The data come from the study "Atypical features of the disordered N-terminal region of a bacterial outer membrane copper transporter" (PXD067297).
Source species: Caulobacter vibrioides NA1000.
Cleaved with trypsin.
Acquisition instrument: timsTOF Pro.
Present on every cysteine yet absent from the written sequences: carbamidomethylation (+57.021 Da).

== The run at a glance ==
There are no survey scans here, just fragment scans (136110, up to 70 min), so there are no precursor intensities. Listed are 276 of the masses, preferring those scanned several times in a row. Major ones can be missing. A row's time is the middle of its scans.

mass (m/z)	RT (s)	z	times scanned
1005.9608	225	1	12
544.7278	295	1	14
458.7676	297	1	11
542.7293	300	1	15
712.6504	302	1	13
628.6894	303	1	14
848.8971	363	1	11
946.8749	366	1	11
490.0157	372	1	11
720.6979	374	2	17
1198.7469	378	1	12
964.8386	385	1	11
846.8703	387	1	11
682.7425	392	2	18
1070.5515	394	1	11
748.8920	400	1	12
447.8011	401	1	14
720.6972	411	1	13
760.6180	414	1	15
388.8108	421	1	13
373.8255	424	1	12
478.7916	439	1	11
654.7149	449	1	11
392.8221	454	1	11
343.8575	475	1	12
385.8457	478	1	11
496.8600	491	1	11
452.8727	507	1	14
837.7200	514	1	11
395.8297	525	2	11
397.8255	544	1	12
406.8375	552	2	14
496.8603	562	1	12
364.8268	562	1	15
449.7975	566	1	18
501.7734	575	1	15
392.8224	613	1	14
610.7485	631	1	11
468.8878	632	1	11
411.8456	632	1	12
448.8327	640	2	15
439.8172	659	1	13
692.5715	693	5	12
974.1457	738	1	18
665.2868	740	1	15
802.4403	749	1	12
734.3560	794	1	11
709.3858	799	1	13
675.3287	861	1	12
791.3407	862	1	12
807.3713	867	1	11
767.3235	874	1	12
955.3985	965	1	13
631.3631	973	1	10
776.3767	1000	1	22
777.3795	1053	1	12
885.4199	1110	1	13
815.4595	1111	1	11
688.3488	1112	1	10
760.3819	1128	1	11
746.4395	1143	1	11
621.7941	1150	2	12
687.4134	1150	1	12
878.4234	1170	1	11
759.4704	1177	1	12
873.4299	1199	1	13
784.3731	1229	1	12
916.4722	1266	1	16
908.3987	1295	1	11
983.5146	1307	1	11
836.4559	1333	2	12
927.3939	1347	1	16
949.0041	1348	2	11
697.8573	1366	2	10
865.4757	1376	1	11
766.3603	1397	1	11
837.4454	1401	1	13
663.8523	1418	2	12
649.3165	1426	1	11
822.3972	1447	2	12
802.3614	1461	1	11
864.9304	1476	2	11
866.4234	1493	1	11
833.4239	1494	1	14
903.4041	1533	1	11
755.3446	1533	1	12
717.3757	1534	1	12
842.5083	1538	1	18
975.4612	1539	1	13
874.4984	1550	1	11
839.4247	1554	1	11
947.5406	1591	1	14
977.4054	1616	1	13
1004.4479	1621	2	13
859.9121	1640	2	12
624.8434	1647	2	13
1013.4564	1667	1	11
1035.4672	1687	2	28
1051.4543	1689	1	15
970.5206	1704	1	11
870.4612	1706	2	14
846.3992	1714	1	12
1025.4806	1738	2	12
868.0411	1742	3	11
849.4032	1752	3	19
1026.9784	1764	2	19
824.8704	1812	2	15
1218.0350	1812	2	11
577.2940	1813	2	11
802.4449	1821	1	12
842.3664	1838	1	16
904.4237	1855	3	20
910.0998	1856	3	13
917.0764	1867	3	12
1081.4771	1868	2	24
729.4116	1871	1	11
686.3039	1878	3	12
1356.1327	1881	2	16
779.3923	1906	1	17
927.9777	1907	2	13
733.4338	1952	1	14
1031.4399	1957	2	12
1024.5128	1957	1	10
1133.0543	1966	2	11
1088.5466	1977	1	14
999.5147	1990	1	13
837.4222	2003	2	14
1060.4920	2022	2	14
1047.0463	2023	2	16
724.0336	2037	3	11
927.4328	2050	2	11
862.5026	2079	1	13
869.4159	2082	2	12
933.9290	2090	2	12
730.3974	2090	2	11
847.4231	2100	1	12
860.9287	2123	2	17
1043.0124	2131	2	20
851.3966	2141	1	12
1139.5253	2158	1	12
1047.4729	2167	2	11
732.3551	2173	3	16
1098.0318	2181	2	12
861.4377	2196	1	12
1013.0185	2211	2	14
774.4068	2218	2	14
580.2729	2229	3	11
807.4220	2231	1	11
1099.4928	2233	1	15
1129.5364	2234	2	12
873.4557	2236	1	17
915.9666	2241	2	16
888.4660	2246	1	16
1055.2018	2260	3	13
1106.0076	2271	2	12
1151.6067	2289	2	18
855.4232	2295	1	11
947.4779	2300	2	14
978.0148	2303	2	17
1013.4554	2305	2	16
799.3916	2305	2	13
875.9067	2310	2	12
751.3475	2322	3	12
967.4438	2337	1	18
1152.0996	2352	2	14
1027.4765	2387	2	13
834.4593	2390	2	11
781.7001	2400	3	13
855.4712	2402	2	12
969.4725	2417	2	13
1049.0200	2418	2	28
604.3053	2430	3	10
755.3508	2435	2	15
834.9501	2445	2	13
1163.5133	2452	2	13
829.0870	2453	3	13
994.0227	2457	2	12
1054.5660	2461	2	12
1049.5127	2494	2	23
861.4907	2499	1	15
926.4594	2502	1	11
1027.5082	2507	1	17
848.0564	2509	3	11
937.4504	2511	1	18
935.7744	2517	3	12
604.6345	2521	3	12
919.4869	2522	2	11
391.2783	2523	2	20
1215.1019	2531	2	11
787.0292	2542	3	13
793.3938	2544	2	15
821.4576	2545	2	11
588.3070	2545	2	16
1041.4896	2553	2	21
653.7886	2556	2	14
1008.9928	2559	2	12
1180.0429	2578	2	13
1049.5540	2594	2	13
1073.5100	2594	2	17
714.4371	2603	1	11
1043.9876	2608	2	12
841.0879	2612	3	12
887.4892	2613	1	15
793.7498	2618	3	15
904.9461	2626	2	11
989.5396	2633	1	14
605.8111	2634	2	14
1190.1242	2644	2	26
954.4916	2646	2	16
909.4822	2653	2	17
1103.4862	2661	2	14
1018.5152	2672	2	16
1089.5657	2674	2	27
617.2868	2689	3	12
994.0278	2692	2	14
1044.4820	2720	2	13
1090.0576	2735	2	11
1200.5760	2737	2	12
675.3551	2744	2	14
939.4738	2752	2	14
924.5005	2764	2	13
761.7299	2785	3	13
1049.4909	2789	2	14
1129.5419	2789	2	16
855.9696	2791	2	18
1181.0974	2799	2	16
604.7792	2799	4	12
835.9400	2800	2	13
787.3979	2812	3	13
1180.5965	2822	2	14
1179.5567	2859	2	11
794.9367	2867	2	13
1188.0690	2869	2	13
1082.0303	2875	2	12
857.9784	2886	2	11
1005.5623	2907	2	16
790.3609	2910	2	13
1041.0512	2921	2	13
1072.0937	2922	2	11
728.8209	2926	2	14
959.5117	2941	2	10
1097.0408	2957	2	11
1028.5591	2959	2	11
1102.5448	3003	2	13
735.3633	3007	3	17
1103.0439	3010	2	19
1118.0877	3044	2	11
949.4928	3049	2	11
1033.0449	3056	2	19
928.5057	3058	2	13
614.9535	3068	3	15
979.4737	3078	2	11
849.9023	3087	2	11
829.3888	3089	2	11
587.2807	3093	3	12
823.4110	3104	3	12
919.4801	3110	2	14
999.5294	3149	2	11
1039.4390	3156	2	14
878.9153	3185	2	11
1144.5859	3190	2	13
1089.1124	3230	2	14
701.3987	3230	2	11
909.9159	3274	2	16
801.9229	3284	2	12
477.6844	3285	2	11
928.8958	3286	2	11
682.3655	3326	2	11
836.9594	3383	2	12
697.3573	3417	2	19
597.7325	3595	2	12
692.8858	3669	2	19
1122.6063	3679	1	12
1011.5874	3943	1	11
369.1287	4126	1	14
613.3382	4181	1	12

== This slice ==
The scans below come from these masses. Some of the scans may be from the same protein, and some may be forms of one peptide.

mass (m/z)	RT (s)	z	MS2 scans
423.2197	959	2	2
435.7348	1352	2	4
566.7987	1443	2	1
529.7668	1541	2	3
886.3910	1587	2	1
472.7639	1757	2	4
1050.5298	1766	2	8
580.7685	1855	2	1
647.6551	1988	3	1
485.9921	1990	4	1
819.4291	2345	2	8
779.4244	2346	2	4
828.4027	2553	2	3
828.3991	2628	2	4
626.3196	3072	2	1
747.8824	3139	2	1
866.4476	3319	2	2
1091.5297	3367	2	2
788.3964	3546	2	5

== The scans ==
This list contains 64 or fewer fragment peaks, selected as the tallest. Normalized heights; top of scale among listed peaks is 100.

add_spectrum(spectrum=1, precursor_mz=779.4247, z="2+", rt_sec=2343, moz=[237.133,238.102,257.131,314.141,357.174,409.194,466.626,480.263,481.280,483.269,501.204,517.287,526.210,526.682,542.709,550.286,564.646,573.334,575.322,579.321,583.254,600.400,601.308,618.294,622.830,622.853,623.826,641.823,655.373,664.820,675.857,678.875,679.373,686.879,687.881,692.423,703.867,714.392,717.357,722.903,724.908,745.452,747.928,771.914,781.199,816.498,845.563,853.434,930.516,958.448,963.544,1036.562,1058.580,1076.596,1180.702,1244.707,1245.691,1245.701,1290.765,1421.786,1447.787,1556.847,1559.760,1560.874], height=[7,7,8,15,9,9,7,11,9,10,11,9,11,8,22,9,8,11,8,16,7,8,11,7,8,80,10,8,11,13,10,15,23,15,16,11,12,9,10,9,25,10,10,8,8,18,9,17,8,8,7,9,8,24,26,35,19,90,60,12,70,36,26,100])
Fragment assignments:
622.853  y(12)++
1244.707  y(12)+
1180.702  y(12)-CH4SO+
1076.596  y(10)+
816.498  y(8)+
314.141  b(3)+
686.879  y(13)++
745.452  y(7)+
963.544  y(9)+
Interpretation: NAQPALM[Oxidation]AVSLAVTR (70%)
Source protein: Malonyl CoA-acyl carrier protein transacylase (CCNA_01746, A0A0H3C853), if the peptide is right

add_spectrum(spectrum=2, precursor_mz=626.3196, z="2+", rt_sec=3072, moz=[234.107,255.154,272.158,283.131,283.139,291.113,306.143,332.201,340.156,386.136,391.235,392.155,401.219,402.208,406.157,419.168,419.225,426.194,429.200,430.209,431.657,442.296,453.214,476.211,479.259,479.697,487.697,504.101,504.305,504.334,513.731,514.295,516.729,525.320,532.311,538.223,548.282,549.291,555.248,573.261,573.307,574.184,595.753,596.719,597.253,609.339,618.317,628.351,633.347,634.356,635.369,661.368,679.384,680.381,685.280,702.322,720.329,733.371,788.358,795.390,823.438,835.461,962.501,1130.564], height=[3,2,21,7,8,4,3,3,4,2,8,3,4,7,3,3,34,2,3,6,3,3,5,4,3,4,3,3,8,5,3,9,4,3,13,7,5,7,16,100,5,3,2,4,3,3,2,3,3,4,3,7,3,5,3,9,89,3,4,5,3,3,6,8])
Fragment assignments:
573.261  y(6)+
720.329  y(7)+
419.225  b(4)+
272.158  b(3)+
555.248  y(6)-H2O+
532.311  b(5)+
514.295  b(5)-H2O+
702.322  y(7)-H2O+
391.235  a(4)+
283.139  internal-PGQ
661.368  b(6)-H2O+
430.209  internal-FPGQ
476.211  y(5)+
401.219  b(4)-H2O+
234.107  y(2)+
679.384  b(6)+
Interpretation: SIAFIFPGQGSQ (99%)
Source protein: Malonyl CoA-acyl carrier protein transacylase (CCNA_01746, A0A0H3C853)

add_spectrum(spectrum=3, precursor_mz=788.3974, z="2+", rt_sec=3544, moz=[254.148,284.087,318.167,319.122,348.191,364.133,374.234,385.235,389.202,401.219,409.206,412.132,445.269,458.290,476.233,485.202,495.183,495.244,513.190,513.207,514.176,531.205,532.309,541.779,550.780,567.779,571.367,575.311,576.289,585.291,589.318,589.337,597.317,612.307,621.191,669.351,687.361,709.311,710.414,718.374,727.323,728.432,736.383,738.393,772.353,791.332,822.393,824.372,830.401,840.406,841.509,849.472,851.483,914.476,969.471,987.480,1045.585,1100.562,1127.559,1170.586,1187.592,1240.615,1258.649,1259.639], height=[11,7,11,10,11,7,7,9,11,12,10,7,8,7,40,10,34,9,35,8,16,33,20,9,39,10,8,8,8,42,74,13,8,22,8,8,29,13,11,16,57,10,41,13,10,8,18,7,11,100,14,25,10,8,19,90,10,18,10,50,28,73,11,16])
Fragment assignments:
840.406  b(8)+
987.480  b(9)+
589.318  y(6)+
1240.615  b(12)-H2O+
727.323  b(7)+
736.383  y(7)+
476.233  y(5)+
513.190  b(5)-H2O+
531.205  b(5)+
1187.592  b(11)+
849.472  y(8)+
969.471  b(9)-H2O+
822.393  b(8)-H2O+
1100.562  b(10)+
718.374  y(7)-H2O+
514.176  b(5)-NH3+
709.311  b(7)-H2O+
389.202  y(4)+
318.167  y(3)+
348.191  internal-FLS
1045.585  y(10)+
284.087  b(3)-H2O+
Interpretation: EGDQTPVLFLSALGE (99%)
Source protein: Two-component response regulator (CCNA_02845, A0A0H3CD88)

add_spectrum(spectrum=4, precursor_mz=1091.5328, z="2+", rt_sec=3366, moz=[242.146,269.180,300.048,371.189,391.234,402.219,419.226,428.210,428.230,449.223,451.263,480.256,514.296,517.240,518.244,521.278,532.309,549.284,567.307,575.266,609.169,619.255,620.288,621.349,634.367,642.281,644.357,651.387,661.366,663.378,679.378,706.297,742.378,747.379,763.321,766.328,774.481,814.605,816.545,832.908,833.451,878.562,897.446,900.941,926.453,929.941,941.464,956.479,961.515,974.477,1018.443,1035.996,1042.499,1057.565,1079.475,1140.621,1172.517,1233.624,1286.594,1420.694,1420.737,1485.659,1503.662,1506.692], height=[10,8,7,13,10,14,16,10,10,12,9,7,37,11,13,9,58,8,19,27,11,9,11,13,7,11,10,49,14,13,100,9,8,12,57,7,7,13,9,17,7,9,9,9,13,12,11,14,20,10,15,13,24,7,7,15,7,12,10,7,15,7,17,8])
Relative to scan 2, the neutral mass is about 930.43 Da heavier. The peaks in common include that scan's b(4)+, b(5)+ and b(6)+. Moved by the same mass: that scan's y(6)+ to 1503.662 (y(16)+ here).
Fragment assignments:
679.378  b(6)+
532.309  b(5)+
763.321  y(8)+
651.387  a(6)+
514.296  b(5)-H2O+
575.266  y(6)+
961.515  b(9)+
1503.662  y(16)+
419.226  b(4)+
661.366  b(6)-H2O+
518.244  y(5)+
371.189  internal-ADLA
1233.624  b(12)+
391.234  a(4)+
706.297  y(7)+
833.451  b(8)+
1485.659  y(16)-H2O+
Interpretation: SIAFIFPGQGSQSVGMGADLAE (90%)
Source protein: Malonyl CoA-acyl carrier protein transacylase (CCNA_01746, A0A0H3C853)

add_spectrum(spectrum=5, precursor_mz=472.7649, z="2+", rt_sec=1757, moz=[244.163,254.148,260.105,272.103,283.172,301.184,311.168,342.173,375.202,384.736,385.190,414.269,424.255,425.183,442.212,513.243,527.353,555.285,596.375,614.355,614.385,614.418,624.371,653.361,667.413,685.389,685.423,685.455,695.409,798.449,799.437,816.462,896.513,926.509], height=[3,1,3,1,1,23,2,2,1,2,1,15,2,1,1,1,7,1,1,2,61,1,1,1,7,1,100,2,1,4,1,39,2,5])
Fragment assignments:
685.423  y(7)+
614.385  y(6)+
816.462  y(8)+
301.184  y(3)+
414.269  y(4)+
527.353  y(5)+
667.413  y(7)-H2O+
798.449  y(8)-H2O+
260.105  b(3)+
244.163  y(2)+
596.375  y(6)-H2O+
513.243  b(6)-H2O+
799.437  y(8)-NH3+
Interpretation: GAMASLIGPK (99%)
Source protein: Malonyl CoA-acyl carrier protein transacylase (CCNA_01746, A0A0H3C853)

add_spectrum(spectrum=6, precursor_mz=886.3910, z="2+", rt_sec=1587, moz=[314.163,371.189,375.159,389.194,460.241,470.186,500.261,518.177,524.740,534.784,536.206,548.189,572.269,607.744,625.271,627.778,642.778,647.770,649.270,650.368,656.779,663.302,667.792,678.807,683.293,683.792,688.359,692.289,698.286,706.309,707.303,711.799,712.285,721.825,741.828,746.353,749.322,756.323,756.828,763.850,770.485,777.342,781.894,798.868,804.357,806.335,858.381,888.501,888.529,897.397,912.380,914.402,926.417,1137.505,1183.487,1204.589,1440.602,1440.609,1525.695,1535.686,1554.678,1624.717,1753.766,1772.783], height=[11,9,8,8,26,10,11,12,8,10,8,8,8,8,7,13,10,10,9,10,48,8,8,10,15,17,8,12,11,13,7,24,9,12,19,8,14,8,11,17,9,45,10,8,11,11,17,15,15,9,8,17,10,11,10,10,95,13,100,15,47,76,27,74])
Fragment assignments:
1440.602  b(15)+
1624.717  b(17)+
656.779  b(13)++
777.342  b(16)++
460.241  y(5)+
711.799  b(15)-H2O++
914.402  b(9)+
683.792  b(14)-H2O++ iso1
858.381  y(9)+
1535.686  b(16)-H2O+
683.293  b(14)-H2O++
706.309  b(7)+
692.289  b(14)++
1137.505  y(12)+
1183.487  b(12)+
647.770  b(13)-H2O++
470.186  internal-PDGEA
371.189  y(4)-H2O+
524.740  y(11)-H2O++
536.206  b(5)+
Interpretation: EAGYDVAHAPDGEAGLAE (99%)
Source protein: Two-component response regulator (CCNA_02845, A0A0H3CD88)

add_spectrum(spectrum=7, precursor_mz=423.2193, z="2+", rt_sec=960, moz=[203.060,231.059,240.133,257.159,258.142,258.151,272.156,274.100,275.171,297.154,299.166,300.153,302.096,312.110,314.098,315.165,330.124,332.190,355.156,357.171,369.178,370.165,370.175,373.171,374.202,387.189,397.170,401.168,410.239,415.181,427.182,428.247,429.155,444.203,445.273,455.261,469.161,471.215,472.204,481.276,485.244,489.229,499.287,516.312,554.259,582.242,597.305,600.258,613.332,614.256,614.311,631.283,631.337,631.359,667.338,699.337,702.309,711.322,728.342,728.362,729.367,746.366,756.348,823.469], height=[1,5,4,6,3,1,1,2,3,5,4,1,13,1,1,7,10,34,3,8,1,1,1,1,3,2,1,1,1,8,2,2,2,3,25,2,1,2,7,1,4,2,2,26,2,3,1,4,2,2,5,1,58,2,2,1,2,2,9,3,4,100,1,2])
Fragment assignments:
746.366  y(7)+
631.337  y(6)+
332.190  y(3)+
516.312  y(5)+
445.273  y(4)+
302.096  internal-DDA
330.124  b(3)+
415.181  internal-DDAL
315.165  y(3)-NH3+
257.159  y(2)-H2O+
231.059  internal-DD
614.311  y(6)-NH3+
275.171  y(2)+
728.362  y(7)-H2O+
258.142  y(2)-NH3+
613.332  y(6)-H2O+
428.247  y(4)-NH3+
499.287  y(5)-NH3+
373.171  a(4)+
699.337  b(7)+
401.168  b(4)+
300.153  internal-DAL
Interpretation: VDDALGQK (99%)
Source protein: Malonyl CoA-acyl carrier protein transacylase (CCNA_01746, A0A0H3C853)

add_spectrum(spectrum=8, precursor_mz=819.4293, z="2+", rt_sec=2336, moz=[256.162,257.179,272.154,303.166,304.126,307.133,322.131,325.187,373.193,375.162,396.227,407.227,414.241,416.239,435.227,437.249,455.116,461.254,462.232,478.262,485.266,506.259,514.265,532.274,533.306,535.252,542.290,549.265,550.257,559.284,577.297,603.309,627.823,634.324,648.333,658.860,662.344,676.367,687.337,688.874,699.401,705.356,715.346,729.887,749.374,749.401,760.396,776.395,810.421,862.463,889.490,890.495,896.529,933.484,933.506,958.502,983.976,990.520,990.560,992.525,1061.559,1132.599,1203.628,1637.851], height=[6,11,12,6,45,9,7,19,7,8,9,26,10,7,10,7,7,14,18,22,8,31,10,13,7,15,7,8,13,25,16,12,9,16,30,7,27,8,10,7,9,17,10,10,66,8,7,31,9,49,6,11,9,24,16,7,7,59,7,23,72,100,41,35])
Fragment assignments:
1132.599  y(12)+
1061.559  y(11)+
749.374  y(7)+
990.520  y(10)+
862.463  y(8)+
304.126  b(3)-H2O+
1203.628  y(13)+
1637.851  p+
776.395  b(9)+
506.259  b(5)+
648.333  b(7)+
662.344  y(6)+
407.227  a(4)+
559.284  b(6)-H2O+
478.262  a(5)+
462.232  y(4)+
705.356  b(8)+
577.297  b(6)+
933.506  y(9)+
435.227  b(4)+
687.337  b(8)-H2O+
810.421  p-H2O++
549.265  y(5)+
658.860  y(14)++
958.502  b(11)-H2O+
889.490  b(10)+
Interpretation: YSALAAAGAISLSDTAR (99%)
Source protein: Malonyl CoA-acyl carrier protein transacylase (CCNA_01746, A0A0H3C853)

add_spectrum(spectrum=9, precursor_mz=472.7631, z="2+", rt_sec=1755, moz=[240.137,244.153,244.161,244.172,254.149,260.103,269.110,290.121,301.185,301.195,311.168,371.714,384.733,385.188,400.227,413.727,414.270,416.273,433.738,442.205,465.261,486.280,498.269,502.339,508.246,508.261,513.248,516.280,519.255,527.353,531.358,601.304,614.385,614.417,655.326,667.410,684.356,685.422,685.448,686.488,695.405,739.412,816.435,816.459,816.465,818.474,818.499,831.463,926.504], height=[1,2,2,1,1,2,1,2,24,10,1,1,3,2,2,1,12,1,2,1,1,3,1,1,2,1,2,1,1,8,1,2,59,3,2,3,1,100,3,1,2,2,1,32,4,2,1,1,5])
The same precursor as scan 5 and at about the same time. Recurring here: scan 5's b(3)+, y(2)+, y(3)+, y(4)+, y(5)+, y(6)+, y(7)+ and y(8)+.
Fragment assignments:
685.422  y(7)+
614.385  y(6)+
301.185  y(3)+
414.270  y(4)+
527.353  y(5)+
816.465  y(8)+
667.410  y(7)-H2O+
244.161  y(2)+
260.103  b(3)+
513.248  b(6)-H2O+
400.227  y(8)-NH3++
Interpretation: GAMASLIGPK (99%)
Source protein: Malonyl CoA-acyl carrier protein transacylase (CCNA_01746, A0A0H3C853)

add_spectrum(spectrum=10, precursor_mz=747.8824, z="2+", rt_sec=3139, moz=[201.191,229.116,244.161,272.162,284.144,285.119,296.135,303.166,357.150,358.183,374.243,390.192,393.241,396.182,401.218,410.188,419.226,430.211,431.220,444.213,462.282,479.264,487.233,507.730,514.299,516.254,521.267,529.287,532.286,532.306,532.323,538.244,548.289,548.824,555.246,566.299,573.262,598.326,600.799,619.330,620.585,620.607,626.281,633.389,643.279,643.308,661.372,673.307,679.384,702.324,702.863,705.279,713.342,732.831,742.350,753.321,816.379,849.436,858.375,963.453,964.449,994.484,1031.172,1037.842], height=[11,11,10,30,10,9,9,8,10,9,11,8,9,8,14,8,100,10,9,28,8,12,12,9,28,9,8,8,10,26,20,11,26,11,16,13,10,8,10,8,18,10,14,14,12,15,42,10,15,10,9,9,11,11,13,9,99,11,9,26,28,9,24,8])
Against scan 2, the neutral mass is about 243.13 Da heavier. Shared peaks include scan 2's b(3)+, b(4)+, b(5)+ and b(6)+. Moved by the same mass: scan 2's y(6)+ to 816.379 (y(9)+ here), y(7)+ to 963.453 (y(10)+ here).
Fragment assignments:
419.226  b(4)+
816.379  y(9)+
661.372  b(6)-H2O+
272.162  b(3)+
964.449  y(10)+ iso1
514.299  b(5)-H2O+
963.453  y(10)+
532.306  b(5)+
555.246  internal-PGQGSQ
679.384  b(6)+
401.218  b(4)-H2O+
479.264  internal-AFIF
244.161  a(3)+
390.192  y(4)+
Interpretation: SIAFIFPGQGSQSVG (80%)
Source protein: Malonyl CoA-acyl carrier protein transacylase (CCNA_01746, A0A0H3C853), if the peptide is right

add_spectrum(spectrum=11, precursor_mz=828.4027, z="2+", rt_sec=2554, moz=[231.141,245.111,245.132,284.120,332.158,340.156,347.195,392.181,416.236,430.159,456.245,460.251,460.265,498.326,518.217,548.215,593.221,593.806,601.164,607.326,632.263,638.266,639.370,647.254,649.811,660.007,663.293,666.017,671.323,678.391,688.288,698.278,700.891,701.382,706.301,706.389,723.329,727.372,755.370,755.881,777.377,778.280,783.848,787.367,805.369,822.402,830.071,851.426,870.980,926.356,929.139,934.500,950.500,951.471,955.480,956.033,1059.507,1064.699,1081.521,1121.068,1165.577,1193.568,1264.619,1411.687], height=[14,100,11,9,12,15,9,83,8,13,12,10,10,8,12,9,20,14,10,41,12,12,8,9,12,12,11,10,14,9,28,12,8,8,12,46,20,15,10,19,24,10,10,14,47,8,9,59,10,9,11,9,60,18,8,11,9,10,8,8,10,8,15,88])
Fragment assignments:
245.111  y(2)+
1411.687  b(13)+
392.181  y(3)+
950.500  y(8)+
851.426  y(7)+
805.369  b(8)+
688.288  b(7)-H2O+
777.377  a(8)+
723.329  y(6)+
593.221  b(6)+
1264.619  b(12)+
787.367  b(8)-H2O+
430.159  b(5)+
706.301  b(7)+
332.158  internal-PYA
460.251  internal-KPYA
755.370  y(13)-H2O++
1193.568  b(11)+
Interpretation: AGADDYLVKPYAFPE (99%)
Source protein: Two-component response regulator (CCNA_02845, A0A0H3CD88)

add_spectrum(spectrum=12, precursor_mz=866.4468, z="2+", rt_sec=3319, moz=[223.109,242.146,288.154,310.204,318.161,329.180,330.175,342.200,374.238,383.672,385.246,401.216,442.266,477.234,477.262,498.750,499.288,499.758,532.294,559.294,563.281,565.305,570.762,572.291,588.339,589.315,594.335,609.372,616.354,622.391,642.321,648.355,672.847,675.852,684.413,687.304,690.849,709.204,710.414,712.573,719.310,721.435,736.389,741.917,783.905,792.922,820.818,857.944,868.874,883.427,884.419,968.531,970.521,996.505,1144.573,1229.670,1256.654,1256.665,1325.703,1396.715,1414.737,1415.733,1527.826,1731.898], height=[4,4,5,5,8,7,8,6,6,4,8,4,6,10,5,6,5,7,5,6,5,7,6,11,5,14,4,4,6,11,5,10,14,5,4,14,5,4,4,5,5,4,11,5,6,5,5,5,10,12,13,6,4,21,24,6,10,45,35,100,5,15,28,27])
Compared with scan 3, this peptide measures about 156.10 Da heavier. The peaks in common include that scan's y(3)+, y(6)+ and y(7)+. Moved by the same mass: that scan's b(5)+ to 687.304 (b(6)+ here), b(7)+ to 883.427 (b(8)+ here), b(8)+ to 996.505 (b(9)+ here), b(10)+ to 1256.665 (b(11)+ here).
Fragment assignments:
1396.715  b(13)-H2O+
1256.665  b(11)+
1325.703  b(12)-H2O+
1527.826  b(14)+
1731.898  p+
996.505  b(9)+
589.315  y(6)+
687.304  b(6)+
883.427  b(8)+
572.291  b(10)++
736.389  y(7)+
318.161  y(3)+
385.246  internal-LSAL
329.180  internal-SALG
498.750  b(9)++
783.905  b(15)-H2O++
563.281  b(10)-H2O++
792.922  b(15)++
1414.737  b(13)+
857.944  p-NH3++
Interpretation: REGDQTPVLFLSALGE (99%)
Source protein: Two-component response regulator (CCNA_02845, A0A0H3CD88)

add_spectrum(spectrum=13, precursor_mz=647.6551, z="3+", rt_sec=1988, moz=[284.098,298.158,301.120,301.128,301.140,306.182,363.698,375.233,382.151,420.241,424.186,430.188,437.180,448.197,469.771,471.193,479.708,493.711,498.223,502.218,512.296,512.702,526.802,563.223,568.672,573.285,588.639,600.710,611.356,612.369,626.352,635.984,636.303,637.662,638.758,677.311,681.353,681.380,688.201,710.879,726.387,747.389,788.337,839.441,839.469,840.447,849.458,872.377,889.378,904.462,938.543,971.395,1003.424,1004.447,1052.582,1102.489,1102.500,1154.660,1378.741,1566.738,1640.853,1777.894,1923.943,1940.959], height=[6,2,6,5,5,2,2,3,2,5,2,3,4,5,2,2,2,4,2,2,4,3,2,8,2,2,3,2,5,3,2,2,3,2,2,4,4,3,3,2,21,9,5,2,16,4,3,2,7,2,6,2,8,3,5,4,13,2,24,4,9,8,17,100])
Fragment assignments:
1940.959  p+
1378.741  y(12)+
726.387  y(6)+
839.469  y(7)+
1102.500  b(9)+
1640.853  y(14)+
747.389  y(13)++
563.223  b(4)+
1777.894  y(15)+
1003.424  b(8)+
889.378  b(7)+
938.543  y(8)+
1052.582  y(9)+
301.128  b(2)+
788.337  b(6)+
448.197  b(3)+
611.356  y(5)+
420.241  y(7)++
681.353  y(12)-NH3++
512.296  y(4)+
1566.738  b(13)+
493.711  b(8)-NH3++
375.233  y(3)+
430.188  b(3)-H2O+
363.698  y(6)++
502.218  b(8)++
526.802  y(9)++
306.182  y(5)++
469.771  y(8)++
Interpretation: YHFDPQTNVIDVHISR (99%)
Source protein: Two-component response regulator (CCNA_02845, A0A0H3CD88)

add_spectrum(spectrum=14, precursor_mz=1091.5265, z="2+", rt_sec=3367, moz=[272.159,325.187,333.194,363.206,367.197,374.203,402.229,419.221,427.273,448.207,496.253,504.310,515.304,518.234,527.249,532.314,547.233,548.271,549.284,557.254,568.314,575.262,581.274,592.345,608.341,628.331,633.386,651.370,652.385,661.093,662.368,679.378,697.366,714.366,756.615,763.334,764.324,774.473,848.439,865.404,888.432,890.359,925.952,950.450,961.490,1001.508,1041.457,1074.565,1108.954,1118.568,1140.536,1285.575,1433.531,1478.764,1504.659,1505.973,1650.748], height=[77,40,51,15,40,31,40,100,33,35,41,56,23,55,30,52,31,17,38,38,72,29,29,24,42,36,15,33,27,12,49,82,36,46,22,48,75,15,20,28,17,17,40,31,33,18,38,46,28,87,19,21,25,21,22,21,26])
Same precursor as scan 4 and at about the same time. Recurring here: that scan's b(4)+, b(5)+, b(6)+, y(6)+ and y(8)+.
Fragment assignments:
419.221  b(4)+
679.378  b(6)+
272.159  b(3)+
532.314  b(5)+
763.334  y(8)+
557.254  y(6)-H2O+
575.262  y(6)+
1650.748  y(17)+
1001.508  b(10)-NH3+
Interpretation: SIAFIFPGQGSQSVGMGADLAE (90%)
Source protein: Malonyl CoA-acyl carrier protein transacylase (CCNA_01746, A0A0H3C853)

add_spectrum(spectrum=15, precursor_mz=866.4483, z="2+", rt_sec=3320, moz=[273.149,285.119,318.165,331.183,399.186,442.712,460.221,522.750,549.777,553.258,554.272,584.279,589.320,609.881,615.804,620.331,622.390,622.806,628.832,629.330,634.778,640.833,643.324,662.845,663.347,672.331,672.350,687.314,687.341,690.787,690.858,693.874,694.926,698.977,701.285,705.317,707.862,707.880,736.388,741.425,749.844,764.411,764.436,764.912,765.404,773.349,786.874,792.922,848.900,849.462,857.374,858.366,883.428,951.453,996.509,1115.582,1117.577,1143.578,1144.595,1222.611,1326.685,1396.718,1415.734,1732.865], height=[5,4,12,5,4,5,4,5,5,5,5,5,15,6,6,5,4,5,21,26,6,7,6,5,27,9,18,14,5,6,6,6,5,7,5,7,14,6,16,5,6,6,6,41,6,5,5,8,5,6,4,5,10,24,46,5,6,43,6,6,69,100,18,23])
The same precursor as scan 12 and at about the same time. Shared peaks include that scan's b(8)+, b(9)+, b(15)++, y(3)+, y(6)+ and y(7)+.
Fragment assignments:
1396.718  b(13)-H2O+
996.509  b(9)+
1143.578  b(10)+
663.347  b(12)-H2O++
629.330  b(11)++ iso1
628.832  b(11)++
672.350  b(12)++
736.388  y(7)+
589.320  y(6)+
707.862  b(13)++
318.165  y(3)+
883.428  b(8)+
792.922  b(15)++
849.462  y(8)+
764.411  b(14)++
1115.582  a(10)+
Interpretation: REGDQTPVLFLSALGE (99%)
Source protein: Two-component response regulator (CCNA_02845, A0A0H3CD88)

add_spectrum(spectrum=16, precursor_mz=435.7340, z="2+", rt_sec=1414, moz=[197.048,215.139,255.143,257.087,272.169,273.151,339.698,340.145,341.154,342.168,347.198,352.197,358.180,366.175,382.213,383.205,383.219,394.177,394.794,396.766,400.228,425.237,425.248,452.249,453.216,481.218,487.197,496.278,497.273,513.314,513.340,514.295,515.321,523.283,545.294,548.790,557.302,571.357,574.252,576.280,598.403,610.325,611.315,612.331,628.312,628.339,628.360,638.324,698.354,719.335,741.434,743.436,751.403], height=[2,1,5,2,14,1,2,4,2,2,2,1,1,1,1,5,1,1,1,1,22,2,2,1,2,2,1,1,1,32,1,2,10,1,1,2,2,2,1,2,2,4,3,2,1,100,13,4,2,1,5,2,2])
Fragment assignments:
628.339  y(5)+
513.314  y(4)+
400.228  y(3)+
272.169  y(2)+
383.205  y(3)-NH3+
741.434  y(6)+
255.143  y(2)-NH3+
340.145  b(3)-H2O+
610.325  y(5)-H2O+
611.315  y(5)-NH3+
215.139  a(2)+
Interpretation: EIDLQPR (99%)
Source protein: Two-component response regulator (CCNA_02845, A0A0H3CD88)

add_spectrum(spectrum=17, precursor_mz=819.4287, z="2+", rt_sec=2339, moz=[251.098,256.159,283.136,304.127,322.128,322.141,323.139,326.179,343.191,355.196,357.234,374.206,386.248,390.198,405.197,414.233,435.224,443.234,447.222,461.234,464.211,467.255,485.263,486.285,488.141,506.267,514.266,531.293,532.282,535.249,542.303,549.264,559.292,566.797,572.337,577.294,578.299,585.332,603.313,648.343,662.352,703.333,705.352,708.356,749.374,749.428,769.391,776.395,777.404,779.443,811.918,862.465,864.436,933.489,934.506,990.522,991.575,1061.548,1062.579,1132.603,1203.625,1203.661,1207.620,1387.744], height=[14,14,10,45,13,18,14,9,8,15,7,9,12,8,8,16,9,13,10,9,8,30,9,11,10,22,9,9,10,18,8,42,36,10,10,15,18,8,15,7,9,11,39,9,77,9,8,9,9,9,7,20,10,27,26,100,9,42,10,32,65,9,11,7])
The same precursor as scan 8 and at about the same time. The peaks in common include scan 8's y(6)+, y(7)+, y(8)+, y(9)+, y(10)+, y(11)+, y(12)+ and y(13)+.
Fragment assignments:
990.522  y(10)+
749.374  y(7)+
1203.625  y(13)+
304.127  b(3)-H2O+
549.264  y(5)+
1061.548  y(11)+
705.352  b(8)+
559.292  b(6)-H2O+
1132.603  y(12)+
467.255  y(9)++
933.489  y(9)+
506.267  b(5)+
862.465  y(8)+
322.141  b(3)+
577.294  b(6)+
251.098  b(2)+
566.797  y(12)++
435.224  b(4)+
662.352  y(6)+
531.293  y(11)++
776.395  b(9)+
648.343  b(7)+
1387.744  y(15)+
Interpretation: YSALAAAGAISLSDTAR (99%)
Source protein: Malonyl CoA-acyl carrier protein transacylase (CCNA_01746, A0A0H3C853)

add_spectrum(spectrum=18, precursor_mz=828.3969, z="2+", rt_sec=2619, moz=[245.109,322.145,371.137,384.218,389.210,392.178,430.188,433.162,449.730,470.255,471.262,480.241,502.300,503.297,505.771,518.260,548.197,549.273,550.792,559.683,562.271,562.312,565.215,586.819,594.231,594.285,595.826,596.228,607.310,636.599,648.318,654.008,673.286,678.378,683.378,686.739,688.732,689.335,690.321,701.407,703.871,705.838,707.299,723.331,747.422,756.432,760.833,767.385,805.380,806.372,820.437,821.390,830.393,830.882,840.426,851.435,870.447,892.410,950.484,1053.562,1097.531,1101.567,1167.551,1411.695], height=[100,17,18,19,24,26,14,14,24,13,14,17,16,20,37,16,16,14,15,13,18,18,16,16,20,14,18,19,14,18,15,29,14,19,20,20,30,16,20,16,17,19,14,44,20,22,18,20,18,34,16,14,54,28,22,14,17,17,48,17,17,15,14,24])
Same precursor as scan 11. The peaks in common include that scan's b(8)+, b(13)+, y(2)+, y(3)+, y(6)+, y(7)+ and y(8)+.
Fragment assignments:
245.109  y(2)+
950.484  y(8)+
723.331  y(6)+
392.178  y(3)+
1411.695  b(13)+
805.380  b(8)+
851.435  y(7)+
Interpretation: AGADDYLVKPYAFPE (65%)
Source protein: Two-component response regulator (CCNA_02845, A0A0H3CD88), if the peptide is right

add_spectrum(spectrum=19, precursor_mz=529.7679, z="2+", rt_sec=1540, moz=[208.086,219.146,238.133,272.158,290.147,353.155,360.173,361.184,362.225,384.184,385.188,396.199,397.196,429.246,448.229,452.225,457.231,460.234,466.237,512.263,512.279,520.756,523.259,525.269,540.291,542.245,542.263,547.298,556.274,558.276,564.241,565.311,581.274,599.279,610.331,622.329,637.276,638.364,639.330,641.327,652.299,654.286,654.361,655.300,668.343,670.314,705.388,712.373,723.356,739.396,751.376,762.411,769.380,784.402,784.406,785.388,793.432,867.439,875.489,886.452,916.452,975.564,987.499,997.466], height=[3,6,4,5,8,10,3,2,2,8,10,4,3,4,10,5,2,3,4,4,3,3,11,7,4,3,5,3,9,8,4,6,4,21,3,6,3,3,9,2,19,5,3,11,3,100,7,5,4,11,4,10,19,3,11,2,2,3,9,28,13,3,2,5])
Fragment assignments:
670.314  y(7)+
599.279  y(6)+
769.380  y(8)+
652.299  y(7)-H2O+
916.452  y(9)+
353.155  internal-AGHS
385.188  y(8)++
290.147  b(3)+
542.263  y(5)+
581.274  y(6)-H2O+
751.376  y(8)-H2O+
723.356  b(8)-H2O+
520.756  p-H2O++
987.499  y(10)+
Interpretation: AAFVAGHSLGE (99%)
Source protein: Malonyl CoA-acyl carrier protein transacylase (CCNA_01746, A0A0H3C853)

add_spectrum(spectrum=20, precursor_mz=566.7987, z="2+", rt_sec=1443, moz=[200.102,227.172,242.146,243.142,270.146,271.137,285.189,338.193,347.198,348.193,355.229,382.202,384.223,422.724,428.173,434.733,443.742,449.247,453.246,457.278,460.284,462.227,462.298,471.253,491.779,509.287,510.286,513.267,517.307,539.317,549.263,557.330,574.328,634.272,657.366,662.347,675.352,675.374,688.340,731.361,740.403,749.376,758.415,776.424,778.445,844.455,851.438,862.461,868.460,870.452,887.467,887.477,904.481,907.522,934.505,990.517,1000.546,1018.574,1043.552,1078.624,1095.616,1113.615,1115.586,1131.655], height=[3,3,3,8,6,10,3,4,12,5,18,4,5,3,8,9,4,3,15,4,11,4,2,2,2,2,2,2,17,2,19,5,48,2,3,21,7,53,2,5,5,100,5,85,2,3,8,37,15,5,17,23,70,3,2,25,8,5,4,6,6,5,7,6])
Relative to scan 17, the neutral mass is about 505.26 Da lighter. Shared peaks include scan 17's y(5)+, y(6)+, y(7)+, y(8)+ and y(10)+. Moved by the same mass: that scan's b(9)+ to 271.137 (b(4)+ here).
Fragment assignments:
749.376  y(7)+
862.461  y(8)+
990.517  y(10)+
662.347  y(6)+
549.263  y(5)+
453.246  b(6)-H2O+
347.198  y(3)+
271.137  b(4)+
243.142  a(4)+
731.361  y(7)-H2O+
384.223  b(5)+
1043.552  y(11)-H2O+
462.227  y(4)+
844.455  y(8)-H2O+
200.102  b(3)+
422.724  y(8)-H2O++
471.253  b(6)+
Interpretation: AAGAISLSDTAR (99%)
Source protein: Malonyl CoA-acyl carrier protein transacylase (CCNA_01746, A0A0H3C853)

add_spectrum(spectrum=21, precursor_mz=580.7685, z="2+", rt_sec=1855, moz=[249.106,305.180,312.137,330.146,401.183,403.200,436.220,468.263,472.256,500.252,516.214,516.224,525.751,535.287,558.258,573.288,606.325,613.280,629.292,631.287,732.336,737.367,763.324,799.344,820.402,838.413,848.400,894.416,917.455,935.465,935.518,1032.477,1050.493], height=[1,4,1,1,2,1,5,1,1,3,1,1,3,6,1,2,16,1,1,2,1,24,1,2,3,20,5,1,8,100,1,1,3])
Fragment assignments:
799.344  b(8)+
249.106  y(2)+
894.416  b(9)-H2O+
Interpretation: EGPEGDLTLTE (60%)
Source protein: Malonyl CoA-acyl carrier protein transacylase (CCNA_01746, A0A0H3C853), if the peptide is right

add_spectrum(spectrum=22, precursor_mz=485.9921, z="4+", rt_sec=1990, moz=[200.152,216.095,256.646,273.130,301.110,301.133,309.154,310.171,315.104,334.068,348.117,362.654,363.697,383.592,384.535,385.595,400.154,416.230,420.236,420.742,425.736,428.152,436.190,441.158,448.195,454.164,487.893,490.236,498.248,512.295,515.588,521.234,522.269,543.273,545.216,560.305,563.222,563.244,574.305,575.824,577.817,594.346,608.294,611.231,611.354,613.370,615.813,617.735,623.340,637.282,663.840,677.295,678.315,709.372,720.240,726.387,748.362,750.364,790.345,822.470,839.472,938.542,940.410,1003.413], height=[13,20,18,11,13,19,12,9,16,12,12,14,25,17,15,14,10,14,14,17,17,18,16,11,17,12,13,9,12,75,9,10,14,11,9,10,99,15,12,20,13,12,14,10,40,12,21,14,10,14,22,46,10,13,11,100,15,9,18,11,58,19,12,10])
Same neutral mass as scan 13, in a different charge state and at about the same time. Shared peaks include that scan's b(8)+, y(4)+, y(5)+, y(6)+, y(6)++, y(7)+, y(7)++ and y(8)+.
Fragment assignments:
726.387  y(6)+
563.222  b(4)+
512.295  y(4)+
839.472  y(7)+
611.354  y(5)+
363.697  y(6)++
216.095  internal-TN
938.542  y(8)+
301.133  b(2)+
256.646  y(4)++
448.195  b(3)+
436.190  b(7)-H2O++
608.294  b(10)++
420.236  y(7)++
709.372  y(6)-NH3+
594.346  y(5)-NH3+
273.130  a(2)+
1003.413  b(8)+
545.216  b(4)-H2O+
Interpretation: YHFDPQTNVIDVHISR (99%)
Source protein: Two-component response regulator (CCNA_02845, A0A0H3CD88)

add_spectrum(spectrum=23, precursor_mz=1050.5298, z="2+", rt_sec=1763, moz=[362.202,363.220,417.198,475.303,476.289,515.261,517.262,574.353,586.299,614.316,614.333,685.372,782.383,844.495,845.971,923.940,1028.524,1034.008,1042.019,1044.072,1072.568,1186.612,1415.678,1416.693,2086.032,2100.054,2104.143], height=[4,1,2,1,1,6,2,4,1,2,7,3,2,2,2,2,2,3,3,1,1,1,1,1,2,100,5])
Fragment assignments:
2100.054  p+
614.333  b(6)+
515.261  b(5)+
574.353  y(6)+
362.202  y(4)+
1042.019  p-NH3++
685.372  b(7)+
844.495  y(9)+
782.383  b(8)-NH3+
1186.612  y(12)+
1416.693  y(14)+ iso1
1415.678  y(14)+
1072.568  y(11)+
Interpretation: VGVCVVANDNNNGNVVISGAK (90%)
Source protein: Malonyl CoA-acyl carrier protein transacylase (CCNA_01746, A0A0H3C853)

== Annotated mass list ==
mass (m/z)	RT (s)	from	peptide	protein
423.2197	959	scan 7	VDDALGQK	Malonyl CoA-acyl carrier protein transacylase (A0A0H3C853)
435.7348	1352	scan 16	EIDLQPR	Two-component response regulator (A0A0H3CD88)
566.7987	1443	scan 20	AAGAISLSDTAR	Malonyl CoA-acyl carrier protein transacylase (A0A0H3C853)
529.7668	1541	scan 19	AAFVAGHSLGE	Malonyl CoA-acyl carrier protein transacylase (A0A0H3C853)
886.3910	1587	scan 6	EAGYDVAHAPDGEAGLAE	Two-component response regulator (A0A0H3CD88)
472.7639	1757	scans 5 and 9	GAMASLIGPK	Malonyl CoA-acyl carrier protein transacylase (A0A0H3C853)
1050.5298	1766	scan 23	VGVCVVANDNNNGNVVISGAK	Malonyl CoA-acyl carrier protein transacylase (A0A0H3C853)
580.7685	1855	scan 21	EGPEGDLTLTE (uncertain)	Malonyl CoA-acyl carrier protein transacylase (A0A0H3C853), if the peptide is right
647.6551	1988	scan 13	YHFDPQTNVIDVHISR	Two-component response regulator (A0A0H3CD88)
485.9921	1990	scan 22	YHFDPQTNVIDVHISR	Two-component response regulator (A0A0H3CD88)
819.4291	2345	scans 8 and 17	YSALAAAGAISLSDTAR	Malonyl CoA-acyl carrier protein transacylase (A0A0H3C853)
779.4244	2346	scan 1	NAQPALM[Oxidation]AVSLAVTR (uncertain)	Malonyl CoA-acyl carrier protein transacylase (A0A0H3C853), if the peptide is right
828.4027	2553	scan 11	AGADDYLVKPYAFPE	Two-component response regulator (A0A0H3CD88)
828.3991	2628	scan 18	AGADDYLVKPYAFPE (uncertain)	Two-component response regulator (A0A0H3CD88), if the peptide is right
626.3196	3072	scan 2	SIAFIFPGQGSQ	Malonyl CoA-acyl carrier protein transacylase (A0A0H3C853)
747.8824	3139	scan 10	SIAFIFPGQGSQSVG (uncertain)	Malonyl CoA-acyl carrier protein transacylase (A0A0H3C853), if the peptide is right
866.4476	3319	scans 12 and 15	REGDQTPVLFLSALGE	Two-component response regulator (A0A0H3CD88)
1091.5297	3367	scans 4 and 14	SIAFIFPGQGSQSVGMGADLAE	Malonyl CoA-acyl carrier protein transacylase (A0A0H3C853)
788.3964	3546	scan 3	EGDQTPVLFLSALGE	Two-component response regulator (A0A0H3CD88)

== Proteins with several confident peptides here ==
- Scans 2, 4, 5, 7, 8, 9, 14, 17, 19, 20 and 23: 8 peptides of Malonyl CoA-acyl carrier protein transacylase (CCNA_01746, A0A0H3C853). These scans cover residues 2-23, 35-42, 87-114, 132-141 and 157-177 of its 314 residues. Scans 1, 10 and 21 may belong here too.
- Scans 3, 6, 11, 12, 13, 15, 16 and 22: 6 peptides of Two-component response regulator (CCNA_02845, A0A0H3CD88). These scans cover residues 22-39, 68-83, 93-107, 148-154 and 182-197 of its 223 residues. Scan 18 may belong here too.